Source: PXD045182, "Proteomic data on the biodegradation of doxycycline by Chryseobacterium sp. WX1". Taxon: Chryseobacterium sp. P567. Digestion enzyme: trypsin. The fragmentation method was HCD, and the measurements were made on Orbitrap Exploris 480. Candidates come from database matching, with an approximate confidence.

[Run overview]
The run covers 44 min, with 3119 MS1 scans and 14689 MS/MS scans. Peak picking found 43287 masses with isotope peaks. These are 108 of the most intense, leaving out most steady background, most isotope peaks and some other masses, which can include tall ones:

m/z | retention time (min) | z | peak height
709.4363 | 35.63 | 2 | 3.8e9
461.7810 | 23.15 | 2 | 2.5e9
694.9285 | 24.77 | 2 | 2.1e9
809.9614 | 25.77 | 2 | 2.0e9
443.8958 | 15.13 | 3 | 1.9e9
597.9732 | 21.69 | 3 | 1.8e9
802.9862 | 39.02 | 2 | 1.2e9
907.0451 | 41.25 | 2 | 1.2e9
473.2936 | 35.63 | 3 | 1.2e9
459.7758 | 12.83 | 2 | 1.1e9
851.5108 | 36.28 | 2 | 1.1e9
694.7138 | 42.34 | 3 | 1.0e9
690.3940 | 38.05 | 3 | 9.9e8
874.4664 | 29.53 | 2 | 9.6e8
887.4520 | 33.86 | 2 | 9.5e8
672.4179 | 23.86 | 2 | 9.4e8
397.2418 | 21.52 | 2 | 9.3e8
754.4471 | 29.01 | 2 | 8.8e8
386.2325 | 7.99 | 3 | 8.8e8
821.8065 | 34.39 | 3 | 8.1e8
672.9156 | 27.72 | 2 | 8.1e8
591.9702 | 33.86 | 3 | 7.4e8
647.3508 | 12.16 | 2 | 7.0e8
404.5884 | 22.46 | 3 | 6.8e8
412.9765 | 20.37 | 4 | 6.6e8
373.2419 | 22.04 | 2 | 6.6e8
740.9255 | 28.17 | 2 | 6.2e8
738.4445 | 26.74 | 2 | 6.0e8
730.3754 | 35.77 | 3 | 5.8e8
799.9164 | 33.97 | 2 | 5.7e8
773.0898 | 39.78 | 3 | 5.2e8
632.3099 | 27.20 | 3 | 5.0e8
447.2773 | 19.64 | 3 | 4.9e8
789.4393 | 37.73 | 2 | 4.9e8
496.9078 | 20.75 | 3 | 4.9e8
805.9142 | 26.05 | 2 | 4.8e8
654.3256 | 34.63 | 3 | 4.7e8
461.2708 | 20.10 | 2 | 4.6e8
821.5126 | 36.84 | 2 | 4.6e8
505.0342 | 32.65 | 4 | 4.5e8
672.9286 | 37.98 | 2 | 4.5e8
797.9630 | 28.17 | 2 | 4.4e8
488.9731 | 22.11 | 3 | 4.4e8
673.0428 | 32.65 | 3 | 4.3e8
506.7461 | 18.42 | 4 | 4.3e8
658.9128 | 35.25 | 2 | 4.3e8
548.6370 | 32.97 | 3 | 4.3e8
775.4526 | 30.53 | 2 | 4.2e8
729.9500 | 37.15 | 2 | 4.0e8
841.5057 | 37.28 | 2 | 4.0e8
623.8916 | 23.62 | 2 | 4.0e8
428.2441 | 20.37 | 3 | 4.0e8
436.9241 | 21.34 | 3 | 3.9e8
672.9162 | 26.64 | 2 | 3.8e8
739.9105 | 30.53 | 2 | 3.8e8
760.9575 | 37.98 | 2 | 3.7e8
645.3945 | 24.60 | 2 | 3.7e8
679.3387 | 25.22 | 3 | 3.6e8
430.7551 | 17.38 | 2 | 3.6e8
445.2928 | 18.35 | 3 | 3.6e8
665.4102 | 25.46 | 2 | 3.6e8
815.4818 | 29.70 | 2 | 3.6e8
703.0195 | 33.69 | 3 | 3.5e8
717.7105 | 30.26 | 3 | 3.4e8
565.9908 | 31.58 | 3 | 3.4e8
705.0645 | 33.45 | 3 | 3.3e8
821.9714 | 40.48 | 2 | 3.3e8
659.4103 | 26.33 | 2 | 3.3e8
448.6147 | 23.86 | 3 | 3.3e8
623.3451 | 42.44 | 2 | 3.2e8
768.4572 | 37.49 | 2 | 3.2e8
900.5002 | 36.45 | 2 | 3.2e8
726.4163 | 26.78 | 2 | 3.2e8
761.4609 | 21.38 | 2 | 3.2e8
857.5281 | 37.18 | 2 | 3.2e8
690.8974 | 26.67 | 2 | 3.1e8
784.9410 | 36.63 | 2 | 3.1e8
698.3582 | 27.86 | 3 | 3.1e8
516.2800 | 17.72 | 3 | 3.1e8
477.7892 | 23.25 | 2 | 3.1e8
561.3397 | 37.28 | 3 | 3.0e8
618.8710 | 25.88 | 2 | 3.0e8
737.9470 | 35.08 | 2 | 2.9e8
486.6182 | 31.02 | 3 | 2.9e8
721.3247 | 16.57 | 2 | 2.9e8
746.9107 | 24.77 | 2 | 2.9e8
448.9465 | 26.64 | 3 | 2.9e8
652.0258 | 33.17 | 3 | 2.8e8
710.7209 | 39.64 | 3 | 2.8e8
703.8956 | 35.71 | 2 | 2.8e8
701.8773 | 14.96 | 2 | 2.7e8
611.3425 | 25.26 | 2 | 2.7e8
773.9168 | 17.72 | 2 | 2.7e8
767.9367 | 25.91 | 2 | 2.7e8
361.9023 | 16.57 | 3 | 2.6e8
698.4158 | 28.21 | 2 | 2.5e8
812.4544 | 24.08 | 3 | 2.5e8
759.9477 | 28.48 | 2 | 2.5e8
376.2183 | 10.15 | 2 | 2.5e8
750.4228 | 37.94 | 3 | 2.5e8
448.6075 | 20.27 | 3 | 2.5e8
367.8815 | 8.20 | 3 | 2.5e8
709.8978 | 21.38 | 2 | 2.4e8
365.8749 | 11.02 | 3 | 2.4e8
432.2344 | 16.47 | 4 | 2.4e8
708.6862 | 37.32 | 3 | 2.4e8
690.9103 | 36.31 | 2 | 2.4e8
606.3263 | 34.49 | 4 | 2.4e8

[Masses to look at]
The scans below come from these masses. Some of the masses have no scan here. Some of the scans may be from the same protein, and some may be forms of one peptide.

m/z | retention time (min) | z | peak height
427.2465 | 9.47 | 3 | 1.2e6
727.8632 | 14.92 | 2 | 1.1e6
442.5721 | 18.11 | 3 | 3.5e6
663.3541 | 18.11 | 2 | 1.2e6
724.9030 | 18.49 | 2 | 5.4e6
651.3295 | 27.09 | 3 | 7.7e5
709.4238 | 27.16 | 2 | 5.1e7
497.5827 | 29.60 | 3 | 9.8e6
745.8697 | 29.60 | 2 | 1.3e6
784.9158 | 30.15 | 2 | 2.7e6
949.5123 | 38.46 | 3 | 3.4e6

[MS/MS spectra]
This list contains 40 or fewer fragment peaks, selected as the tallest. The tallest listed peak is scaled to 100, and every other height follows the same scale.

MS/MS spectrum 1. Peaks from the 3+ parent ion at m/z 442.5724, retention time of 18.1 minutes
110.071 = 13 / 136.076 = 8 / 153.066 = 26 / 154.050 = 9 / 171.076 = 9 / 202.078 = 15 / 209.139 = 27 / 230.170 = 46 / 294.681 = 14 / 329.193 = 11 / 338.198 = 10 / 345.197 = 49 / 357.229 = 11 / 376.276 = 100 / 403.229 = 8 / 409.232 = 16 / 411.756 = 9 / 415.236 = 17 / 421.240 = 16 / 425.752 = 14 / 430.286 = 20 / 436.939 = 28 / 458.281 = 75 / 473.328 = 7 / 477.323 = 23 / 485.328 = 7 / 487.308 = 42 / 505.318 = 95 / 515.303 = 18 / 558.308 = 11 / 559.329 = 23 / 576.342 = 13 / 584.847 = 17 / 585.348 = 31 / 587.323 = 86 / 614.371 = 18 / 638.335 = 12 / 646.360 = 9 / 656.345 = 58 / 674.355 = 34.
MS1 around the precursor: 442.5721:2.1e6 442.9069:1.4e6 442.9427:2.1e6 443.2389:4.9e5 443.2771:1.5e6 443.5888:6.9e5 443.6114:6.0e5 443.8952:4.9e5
Sequence: [+229.1629]-DLESM[+15.9949]EK[+229.1629]
Conf.: near certain
What each peak is:
110.071 = 13 [unknown] / 136.076 = 8 [unknown] / 153.066 = 26 [unknown] / 154.050 = 9 [unknown] / 171.076 = 9 [unknown] / 202.078 = 15 [unknown] / 209.139 = 27 [unknown] / 230.170 = 46 [cleaved tag] / 294.681 = 14 [unknown] / 329.193 = 11 [unknown] / 338.198 = 10 [unknown] / 345.197 = 49 [b1] / 357.229 = 11 [unknown] / 376.276 = 100 [y1] / 403.229 = 8 [unknown] / 409.232 = 16 [unknown] / 411.756 = 9 [unknown] / 415.236 = 17 [unknown] / 421.240 = 16 [prec-CH4SO+++] / 425.752 = 14 [unknown] / 430.286 = 20 [a2] / 436.939 = 28 [unknown] / 458.281 = 75 [b2] / 473.328 = 7 [unknown] / 477.323 = 23 [unknown] / 485.328 = 7 [unknown] / 487.308 = 42 [y2-H2O] / 505.318 = 95 [y2] / 515.303 = 18 [unknown] / 558.308 = 11 [unknown] / 559.329 = 23 [a3] / 576.342 = 13 [unknown] / 584.847 = 17 [unknown] / 585.348 = 31 [unknown] / 587.323 = 86 [b3] / 614.371 = 18 [unknown] / 638.335 = 12 [unknown] / 646.360 = 9 [a4] / 656.345 = 58 [b4-H2O] / 674.355 = 34 [b4].

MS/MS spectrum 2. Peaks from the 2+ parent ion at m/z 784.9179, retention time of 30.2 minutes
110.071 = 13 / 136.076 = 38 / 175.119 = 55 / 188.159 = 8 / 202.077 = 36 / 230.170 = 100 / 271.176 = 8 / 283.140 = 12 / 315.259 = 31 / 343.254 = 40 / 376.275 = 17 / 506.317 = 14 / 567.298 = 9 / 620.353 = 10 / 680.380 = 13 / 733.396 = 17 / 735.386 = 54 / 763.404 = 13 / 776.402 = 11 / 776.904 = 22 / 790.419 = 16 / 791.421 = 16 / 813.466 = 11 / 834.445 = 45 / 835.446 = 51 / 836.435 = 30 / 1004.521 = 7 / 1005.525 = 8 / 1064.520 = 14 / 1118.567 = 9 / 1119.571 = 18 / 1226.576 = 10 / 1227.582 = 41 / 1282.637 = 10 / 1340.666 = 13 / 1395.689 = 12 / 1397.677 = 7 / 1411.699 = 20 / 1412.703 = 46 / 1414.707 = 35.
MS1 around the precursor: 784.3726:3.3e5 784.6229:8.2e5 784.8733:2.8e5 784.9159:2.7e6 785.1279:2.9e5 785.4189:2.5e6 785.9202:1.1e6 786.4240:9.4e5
Sequence: [+229.1629]-LYNDTPANYIR
Conf.: near certain
What each peak is:
110.071 = 13 [unknown] / 136.076 = 38 [Y immonium] / 175.119 = 55 [y1] / 188.159 = 8 [unknown] / 202.077 = 36 [unknown] / 230.170 = 100 [cleaved tag] / 271.176 = 8 [y2-NH3] / 283.140 = 12 [internal PAN] / 315.259 = 31 [a1] / 343.254 = 40 [b1] / 376.275 = 17 [unknown] / 506.317 = 14 [b2] / 567.298 = 9 [unknown] / 620.353 = 10 [b3] / 680.380 = 13 [unknown] / 733.396 = 17 [y6] / 735.386 = 54 [b4] / 763.404 = 13 [unknown] / 776.402 = 11 [prec-NH3++] / 776.904 = 22 [unknown] / 790.419 = 16 [unknown] / 791.421 = 16 [unknown] / 813.466 = 11 [unknown] / 834.445 = 45 [y7] / 835.446 = 51 [unknown] / 836.435 = 30 [b5] / 1004.521 = 7 [b7] / 1005.525 = 8 [b7 isotope] / 1064.520 = 14 [unknown] / 1118.567 = 9 [b8] / 1119.571 = 18 [unknown] / 1226.576 = 10 [y10] / 1227.582 = 41 [unknown] / 1282.637 = 10 [unknown] / 1340.666 = 13 [unknown] / 1395.689 = 12 [unknown] / 1397.677 = 7 [unknown] / 1411.699 = 20 [unknown] / 1412.703 = 46 [unknown] / 1414.707 = 35 [unknown].

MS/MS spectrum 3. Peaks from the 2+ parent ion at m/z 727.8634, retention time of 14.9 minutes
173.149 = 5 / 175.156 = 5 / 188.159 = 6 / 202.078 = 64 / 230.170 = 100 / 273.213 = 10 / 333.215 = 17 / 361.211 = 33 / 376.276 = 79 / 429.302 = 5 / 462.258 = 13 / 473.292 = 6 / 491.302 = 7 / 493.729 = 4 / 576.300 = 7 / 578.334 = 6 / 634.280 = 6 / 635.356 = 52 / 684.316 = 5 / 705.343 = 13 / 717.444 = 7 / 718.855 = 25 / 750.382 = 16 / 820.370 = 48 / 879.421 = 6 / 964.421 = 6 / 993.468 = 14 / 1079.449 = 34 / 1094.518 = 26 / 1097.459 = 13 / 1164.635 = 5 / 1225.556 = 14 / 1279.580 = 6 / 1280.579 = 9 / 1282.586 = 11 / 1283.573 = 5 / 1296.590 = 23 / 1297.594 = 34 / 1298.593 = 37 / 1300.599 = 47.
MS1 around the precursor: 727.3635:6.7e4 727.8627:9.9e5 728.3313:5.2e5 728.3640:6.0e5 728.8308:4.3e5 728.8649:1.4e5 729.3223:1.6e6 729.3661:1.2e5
Sequence: [+229.1629]-MTNEDGSDK[+229.1629]
Conf.: near certain
What each peak is:
173.149 = 5 [unknown] / 175.156 = 5 [unknown] / 188.159 = 6 [unknown] / 202.078 = 64 [unknown] / 230.170 = 100 [cleaved tag] / 273.213 = 10 [unknown] / 333.215 = 17 [a1] / 361.211 = 33 [b1] / 376.276 = 79 [y1] / 429.302 = 5 [unknown] / 462.258 = 13 [b2] / 473.292 = 6 [y2-H2O] / 491.302 = 7 [y2] / 493.729 = 4 [unknown] / 576.300 = 7 [b3] / 578.334 = 6 [y3] / 634.280 = 6 [unknown] / 635.356 = 52 [y4] / 684.316 = 5 [unknown] / 705.343 = 13 [b4] / 717.444 = 7 [unknown] / 718.855 = 25 [prec-H2O++] / 750.382 = 16 [y5] / 820.370 = 48 [b5] / 879.421 = 6 [y6] / 964.421 = 6 [b7] / 993.468 = 14 [y7] / 1079.449 = 34 [b8] / 1094.518 = 26 [y8] / 1097.459 = 13 [unknown] / 1164.635 = 5 [unknown] / 1225.556 = 14 [unknown] / 1279.580 = 6 [unknown] / 1280.579 = 9 [unknown] / 1282.586 = 11 [unknown] / 1283.573 = 5 [unknown] / 1296.590 = 23 [unknown] / 1297.594 = 34 [unknown] / 1298.593 = 37 [unknown] / 1300.599 = 47 [unknown].

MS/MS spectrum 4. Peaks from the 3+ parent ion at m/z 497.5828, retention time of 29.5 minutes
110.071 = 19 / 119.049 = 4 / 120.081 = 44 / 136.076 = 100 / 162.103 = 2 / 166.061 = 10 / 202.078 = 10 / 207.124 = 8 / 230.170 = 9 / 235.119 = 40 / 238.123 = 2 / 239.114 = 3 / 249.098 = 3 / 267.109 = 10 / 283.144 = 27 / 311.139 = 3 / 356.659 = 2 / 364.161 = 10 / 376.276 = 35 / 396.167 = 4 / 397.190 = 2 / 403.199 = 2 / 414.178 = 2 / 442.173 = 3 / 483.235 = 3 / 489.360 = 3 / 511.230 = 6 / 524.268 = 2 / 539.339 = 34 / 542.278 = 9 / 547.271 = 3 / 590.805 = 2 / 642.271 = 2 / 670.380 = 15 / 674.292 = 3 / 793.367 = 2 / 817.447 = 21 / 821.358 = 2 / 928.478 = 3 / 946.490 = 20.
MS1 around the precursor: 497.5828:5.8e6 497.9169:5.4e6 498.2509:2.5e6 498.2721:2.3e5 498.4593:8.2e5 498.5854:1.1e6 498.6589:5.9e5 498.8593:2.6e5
Sequence: YFPHEFMYK[+229.1629]
Conf.: near certain
What each peak is:
110.071 = 19 [H immonium] / 119.049 = 4 [unknown] / 120.081 = 44 [F immonium] / 136.076 = 100 [Y immonium] / 162.103 = 2 [unknown] / 166.061 = 10 [unknown] / 202.078 = 10 [unknown] / 207.124 = 8 [internal PH-CO] / 230.170 = 9 [cleaved tag] / 235.119 = 40 [internal PH] / 238.123 = 2 [unknown] / 239.114 = 3 [internal HE-CO] / 249.098 = 3 [internal HE-H2O] / 267.109 = 10 [internal HE] / 283.144 = 27 [a2] / 311.139 = 3 [b2] / 356.659 = 2 [unknown] / 364.161 = 10 [internal PHE] / 376.276 = 35 [y1] / 396.167 = 4 [internal HEF-H2O] / 397.190 = 2 [unknown] / 403.199 = 2 [unknown] / 414.178 = 2 [internal HEF] / 442.173 = 3 [unknown] / 483.235 = 3 [unknown] / 489.360 = 3 [unknown] / 511.230 = 6 [internal FPHE] / 524.268 = 2 [unknown] / 539.339 = 34 [y2] / 542.278 = 9 [y6++] / 547.271 = 3 [unknown] / 590.805 = 2 [y7++] / 642.271 = 2 [internal PHEFM] / 670.380 = 15 [y3] / 674.292 = 3 [b5] / 793.367 = 2 [a6] / 817.447 = 21 [y4] / 821.358 = 2 [b6] / 928.478 = 3 [y5-H2O] / 946.490 = 20 [y5].

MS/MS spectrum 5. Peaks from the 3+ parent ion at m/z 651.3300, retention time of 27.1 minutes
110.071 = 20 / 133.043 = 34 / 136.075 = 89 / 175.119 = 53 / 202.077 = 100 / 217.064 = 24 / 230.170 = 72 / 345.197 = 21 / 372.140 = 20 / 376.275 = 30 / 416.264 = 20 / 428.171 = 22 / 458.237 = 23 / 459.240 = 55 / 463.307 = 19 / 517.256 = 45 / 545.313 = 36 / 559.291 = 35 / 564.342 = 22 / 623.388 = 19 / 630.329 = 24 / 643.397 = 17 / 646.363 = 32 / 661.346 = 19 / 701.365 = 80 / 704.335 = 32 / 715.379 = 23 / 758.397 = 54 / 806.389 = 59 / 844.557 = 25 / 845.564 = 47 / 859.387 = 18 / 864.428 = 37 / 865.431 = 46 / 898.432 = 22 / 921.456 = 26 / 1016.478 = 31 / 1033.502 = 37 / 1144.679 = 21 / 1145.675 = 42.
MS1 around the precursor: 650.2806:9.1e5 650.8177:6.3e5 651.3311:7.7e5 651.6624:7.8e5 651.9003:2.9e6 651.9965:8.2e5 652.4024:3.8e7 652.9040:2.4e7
Sequence: [+229.1629]-VTDTC[+57.0215]IPEEEAFRR
Conf.: very likely
What each peak is:
110.071 = 20 [unknown] / 133.043 = 34 [C(cam) immonium] / 136.075 = 89 [unknown] / 175.119 = 53 [y1] / 202.077 = 100 [unknown] / 217.064 = 24 [unknown] / 230.170 = 72 [cleaved tag] / 345.197 = 21 [unknown] / 372.140 = 20 [unknown] / 376.275 = 30 [unknown] / 416.264 = 20 [unknown] / 428.171 = 22 [unknown] / 458.237 = 23 [unknown] / 459.240 = 55 [unknown] / 463.307 = 19 [unknown] / 517.256 = 45 [y8++] / 545.313 = 36 [b3] / 559.291 = 35 [unknown] / 564.342 = 22 [unknown] / 623.388 = 19 [unknown] / 630.329 = 24 [unknown] / 643.397 = 17 [unknown] / 646.363 = 32 [b4] / 661.346 = 19 [y5-NH3] / 701.365 = 80 [unknown] / 704.335 = 32 [y11++] / 715.379 = 23 [unknown] / 758.397 = 54 [unknown] / 806.389 = 59 [b5] / 844.557 = 25 [unknown] / 845.564 = 47 [unknown] / 859.387 = 18 [unknown] / 864.428 = 37 [unknown] / 865.431 = 46 [unknown] / 898.432 = 22 [unknown] / 921.456 = 26 [unknown] / 1016.478 = 31 [y8-NH3] / 1033.502 = 37 [y8] / 1144.679 = 21 [unknown] / 1145.675 = 42 [unknown].

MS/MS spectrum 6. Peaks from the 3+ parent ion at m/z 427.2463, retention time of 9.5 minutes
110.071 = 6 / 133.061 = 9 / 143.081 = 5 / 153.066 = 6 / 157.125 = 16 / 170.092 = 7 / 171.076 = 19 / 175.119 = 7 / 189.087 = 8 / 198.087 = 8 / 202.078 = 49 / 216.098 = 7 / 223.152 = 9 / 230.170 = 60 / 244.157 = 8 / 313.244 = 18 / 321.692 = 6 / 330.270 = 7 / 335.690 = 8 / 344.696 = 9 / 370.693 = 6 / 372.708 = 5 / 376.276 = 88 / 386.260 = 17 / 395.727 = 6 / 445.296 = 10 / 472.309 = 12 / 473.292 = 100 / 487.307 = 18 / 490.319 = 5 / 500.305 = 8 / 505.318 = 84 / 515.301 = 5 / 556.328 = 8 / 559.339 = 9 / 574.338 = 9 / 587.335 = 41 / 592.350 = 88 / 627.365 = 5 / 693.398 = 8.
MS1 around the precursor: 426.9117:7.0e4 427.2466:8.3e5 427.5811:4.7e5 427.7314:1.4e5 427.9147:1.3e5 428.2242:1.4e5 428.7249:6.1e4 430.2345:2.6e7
Sequence: DK[+229.1629]NTSEK[+229.1629]
Conf.: near certain
What each peak is:
110.071 = 6 [unknown] / 133.061 = 9 [unknown] / 143.081 = 5 [unknown] / 153.066 = 6 [unknown] / 157.125 = 16 [unknown] / 170.092 = 7 [unknown] / 171.076 = 19 [internal TS-H2O] / 175.119 = 7 [unknown] / 189.087 = 8 [internal TS] / 198.087 = 8 [internal NT-H2O] / 202.078 = 49 [unknown] / 216.098 = 7 [internal NT] / 223.152 = 9 [unknown] / 230.170 = 60 [cleaved tag] / 244.157 = 8 [y2-H2O++] / 313.244 = 18 [unknown] / 321.692 = 6 [unknown] / 330.270 = 7 [unknown] / 335.690 = 8 [b4-H2O++] / 344.696 = 9 [b4++] / 370.693 = 6 [unknown] / 372.708 = 5 [unknown] / 376.276 = 88 [y1] / 386.260 = 17 [unknown] / 395.727 = 6 [unknown] / 445.296 = 10 [a2] / 472.309 = 12 [internal K[+229.1629]N] / 473.292 = 100 [b2] / 487.307 = 18 [y2-H2O] / 490.319 = 5 [unknown] / 500.305 = 8 [unknown] / 505.318 = 84 [y2] / 515.301 = 5 [unknown] / 556.328 = 8 [unknown] / 559.339 = 9 [a3] / 574.338 = 9 [y3-H2O] / 587.335 = 41 [b3] / 592.350 = 88 [y3] / 627.365 = 5 [unknown] / 693.398 = 8 [y4].

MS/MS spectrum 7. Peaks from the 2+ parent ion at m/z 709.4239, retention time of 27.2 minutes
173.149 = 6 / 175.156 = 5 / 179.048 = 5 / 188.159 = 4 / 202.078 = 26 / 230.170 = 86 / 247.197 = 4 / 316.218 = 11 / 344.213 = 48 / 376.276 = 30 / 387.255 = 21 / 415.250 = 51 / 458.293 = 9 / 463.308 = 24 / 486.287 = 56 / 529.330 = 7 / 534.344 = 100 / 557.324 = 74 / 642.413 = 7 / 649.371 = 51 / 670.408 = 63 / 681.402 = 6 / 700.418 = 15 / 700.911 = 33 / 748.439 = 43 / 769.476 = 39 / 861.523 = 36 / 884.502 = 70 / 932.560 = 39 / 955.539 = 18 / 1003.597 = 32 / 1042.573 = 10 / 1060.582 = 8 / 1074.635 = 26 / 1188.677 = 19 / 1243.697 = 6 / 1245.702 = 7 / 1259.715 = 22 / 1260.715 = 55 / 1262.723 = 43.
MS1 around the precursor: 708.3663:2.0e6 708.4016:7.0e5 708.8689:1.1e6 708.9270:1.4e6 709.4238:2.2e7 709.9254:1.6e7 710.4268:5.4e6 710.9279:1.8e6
Sequence: [+229.1629]-NAAALVDASK[+229.1629]
Conf.: near certain
What each peak is:
173.149 = 6 [unknown] / 175.156 = 5 [unknown] / 179.048 = 5 [unknown] / 188.159 = 4 [unknown] / 202.078 = 26 [unknown] / 230.170 = 86 [cleaved tag] / 247.197 = 4 [unknown] / 316.218 = 11 [a1] / 344.213 = 48 [b1] / 376.276 = 30 [y1] / 387.255 = 21 [a2] / 415.250 = 51 [b2] / 458.293 = 9 [a3] / 463.308 = 24 [y2] / 486.287 = 56 [b3] / 529.330 = 7 [a4] / 534.344 = 100 [y3] / 557.324 = 74 [b4] / 642.413 = 7 [a5] / 649.371 = 51 [y4] / 670.408 = 63 [b5] / 681.402 = 6 [unknown] / 700.418 = 15 [prec-H2O++] / 700.911 = 33 [prec-NH3++] / 748.439 = 43 [y5] / 769.476 = 39 [b6] / 861.523 = 36 [y6] / 884.502 = 70 [b7] / 932.560 = 39 [y7] / 955.539 = 18 [b8] / 1003.597 = 32 [y8] / 1042.573 = 10 [b9] / 1060.582 = 8 [unknown] / 1074.635 = 26 [y9] / 1188.677 = 19 [unknown] / 1243.697 = 6 [unknown] / 1245.702 = 7 [unknown] / 1259.715 = 22 [unknown] / 1260.715 = 55 [unknown] / 1262.723 = 43 [unknown].

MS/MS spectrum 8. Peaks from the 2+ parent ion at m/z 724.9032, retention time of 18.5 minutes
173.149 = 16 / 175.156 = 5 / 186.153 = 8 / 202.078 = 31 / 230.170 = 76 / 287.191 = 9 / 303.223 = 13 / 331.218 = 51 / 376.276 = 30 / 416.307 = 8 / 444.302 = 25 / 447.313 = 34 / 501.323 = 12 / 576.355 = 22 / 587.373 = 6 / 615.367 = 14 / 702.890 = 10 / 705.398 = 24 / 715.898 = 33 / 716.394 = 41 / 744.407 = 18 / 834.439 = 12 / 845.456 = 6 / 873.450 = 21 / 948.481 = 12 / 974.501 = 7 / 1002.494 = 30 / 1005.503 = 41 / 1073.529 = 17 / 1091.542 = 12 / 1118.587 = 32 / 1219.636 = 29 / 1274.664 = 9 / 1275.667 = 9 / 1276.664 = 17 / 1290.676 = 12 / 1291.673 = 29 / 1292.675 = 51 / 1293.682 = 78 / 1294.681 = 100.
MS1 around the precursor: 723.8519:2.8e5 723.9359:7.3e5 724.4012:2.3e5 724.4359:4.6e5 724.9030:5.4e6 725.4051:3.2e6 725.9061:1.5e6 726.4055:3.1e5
Sequence: [+229.1629]-TLGNEEEAK[+229.1629]
Conf.: near certain
What each peak is:
173.149 = 16 [unknown] / 175.156 = 5 [unknown] / 186.153 = 8 [unknown] / 202.078 = 31 [unknown] / 230.170 = 76 [cleaved tag] / 287.191 = 9 [unknown] / 303.223 = 13 [a1] / 331.218 = 51 [b1] / 376.276 = 30 [y1] / 416.307 = 8 [a2] / 444.302 = 25 [b2] / 447.313 = 34 [y2] / 501.323 = 12 [b3] / 576.355 = 22 [y3] / 587.373 = 6 [a4] / 615.367 = 14 [b4] / 702.890 = 10 [unknown] / 705.398 = 24 [y4] / 715.898 = 33 [prec-H2O++] / 716.394 = 41 [prec-NH3++] / 744.407 = 18 [b5] / 834.439 = 12 [y5] / 845.456 = 6 [a6] / 873.450 = 21 [b6] / 948.481 = 12 [y6] / 974.501 = 7 [a7] / 1002.494 = 30 [b7] / 1005.503 = 41 [y7] / 1073.529 = 17 [b8] / 1091.542 = 12 [unknown] / 1118.587 = 32 [y8] / 1219.636 = 29 [unknown] / 1274.664 = 9 [unknown] / 1275.667 = 9 [unknown] / 1276.664 = 17 [unknown] / 1290.676 = 12 [unknown] / 1291.673 = 29 [unknown] / 1292.675 = 51 [unknown] / 1293.682 = 78 [unknown] / 1294.681 = 100 [unknown].

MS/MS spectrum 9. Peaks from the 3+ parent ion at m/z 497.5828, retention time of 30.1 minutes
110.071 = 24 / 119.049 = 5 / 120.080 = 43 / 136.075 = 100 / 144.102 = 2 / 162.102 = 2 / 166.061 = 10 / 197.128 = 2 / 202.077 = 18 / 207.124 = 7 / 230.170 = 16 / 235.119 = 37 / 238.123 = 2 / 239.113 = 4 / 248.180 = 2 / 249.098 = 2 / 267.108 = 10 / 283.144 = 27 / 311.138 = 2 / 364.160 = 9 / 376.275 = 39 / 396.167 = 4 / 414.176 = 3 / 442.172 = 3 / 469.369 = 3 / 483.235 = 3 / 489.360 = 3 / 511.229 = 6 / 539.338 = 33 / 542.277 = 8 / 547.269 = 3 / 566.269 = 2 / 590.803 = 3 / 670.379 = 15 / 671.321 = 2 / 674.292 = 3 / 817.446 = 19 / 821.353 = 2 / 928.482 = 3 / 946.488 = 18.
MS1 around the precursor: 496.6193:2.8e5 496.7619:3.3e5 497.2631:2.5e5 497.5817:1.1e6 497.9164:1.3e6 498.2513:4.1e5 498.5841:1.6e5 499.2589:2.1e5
Same precursor as scan 4. Recurring here: that scan's b6, y1, y2, y3, y4, y5, y6++ and y7++.
Sequence: YFPHEFMYK[+229.1629]
Conf.: near certain
What each peak is:
110.071 = 24 [H immonium] / 119.049 = 5 [unknown] / 120.080 = 43 [F immonium] / 136.075 = 100 [Y immonium] / 144.102 = 2 [unknown] / 162.102 = 2 [unknown] / 166.061 = 10 [unknown] / 197.128 = 2 [unknown] / 202.077 = 18 [unknown] / 207.124 = 7 [internal PH-CO] / 230.170 = 16 [cleaved tag] / 235.119 = 37 [internal PH] / 238.123 = 2 [unknown] / 239.113 = 4 [internal HE-CO] / 248.180 = 2 [unknown] / 249.098 = 2 [internal HE-H2O] / 267.108 = 10 [internal HE] / 283.144 = 27 [a2] / 311.138 = 2 [b2] / 364.160 = 9 [internal PHE] / 376.275 = 39 [y1] / 396.167 = 4 [internal HEF-H2O] / 414.176 = 3 [internal HEF] / 442.172 = 3 [unknown] / 469.369 = 3 [unknown] / 483.235 = 3 [unknown] / 489.360 = 3 [unknown] / 511.229 = 6 [internal FPHE] / 539.338 = 33 [y2] / 542.277 = 8 [y6++] / 547.269 = 3 [unknown] / 566.269 = 2 [unknown] / 590.803 = 3 [y7++] / 670.379 = 15 [y3] / 671.321 = 2 [unknown] / 674.292 = 3 [b5] / 817.446 = 19 [y4] / 821.353 = 2 [b6] / 928.482 = 3 [y5-H2O] / 946.488 = 18 [y5].

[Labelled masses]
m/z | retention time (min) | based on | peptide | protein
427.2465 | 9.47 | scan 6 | DK[+229.1629]NTSEK[+229.1629] | S1/P1 Nuclease (A0A411DMY0)
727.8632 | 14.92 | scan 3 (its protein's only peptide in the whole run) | [+229.1629]-MTNEDGSDK[+229.1629] | T9SS type A sorting domain-containing protein (A0A411DPX4) (rests on one peptide)
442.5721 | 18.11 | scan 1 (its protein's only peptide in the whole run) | [+229.1629]-DLESM[+15.9949]EK[+229.1629] | Uncharacterized protein (A0A411DK28) (rests on one peptide)
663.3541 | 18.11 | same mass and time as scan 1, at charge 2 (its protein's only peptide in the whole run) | [+229.1629]-DLESM[+15.9949]EK[+229.1629] | Uncharacterized protein (A0A411DK28) (rests on one peptide)
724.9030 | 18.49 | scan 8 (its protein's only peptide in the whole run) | [+229.1629]-TLGNEEEAK[+229.1629] | Glyoxalase (A0A411DMC7) (rests on one peptide)
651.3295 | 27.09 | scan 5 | [+229.1629]-VTDTC[+57.0215]IPEEEAFRR | Deoxyhypusine synthase (A0A411DKD4)
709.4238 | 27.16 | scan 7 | [+229.1629]-NAAALVDASK[+229.1629] | Deoxyhypusine synthase (A0A411DKD4)
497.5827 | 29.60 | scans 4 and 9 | YFPHEFMYK[+229.1629] | Deoxyhypusine synthase (A0A411DKD4)
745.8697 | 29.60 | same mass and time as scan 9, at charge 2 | YFPHEFMYK[+229.1629] | Deoxyhypusine synthase (A0A411DKD4)
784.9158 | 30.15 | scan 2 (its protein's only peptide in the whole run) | [+229.1629]-LYNDTPANYIR | AraC family transcriptional regulator (A0A411DKJ8) (rests on one peptide)
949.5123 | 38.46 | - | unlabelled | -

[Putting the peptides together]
- Scans 4, 5, 7 and 9: 3 peptides of Deoxyhypusine synthase (EU348_06370, A0A411DKD4, Chryseobacterium indologenes). These scans cover residues 17-26, 112-125 and 144-152 of its 324 residues.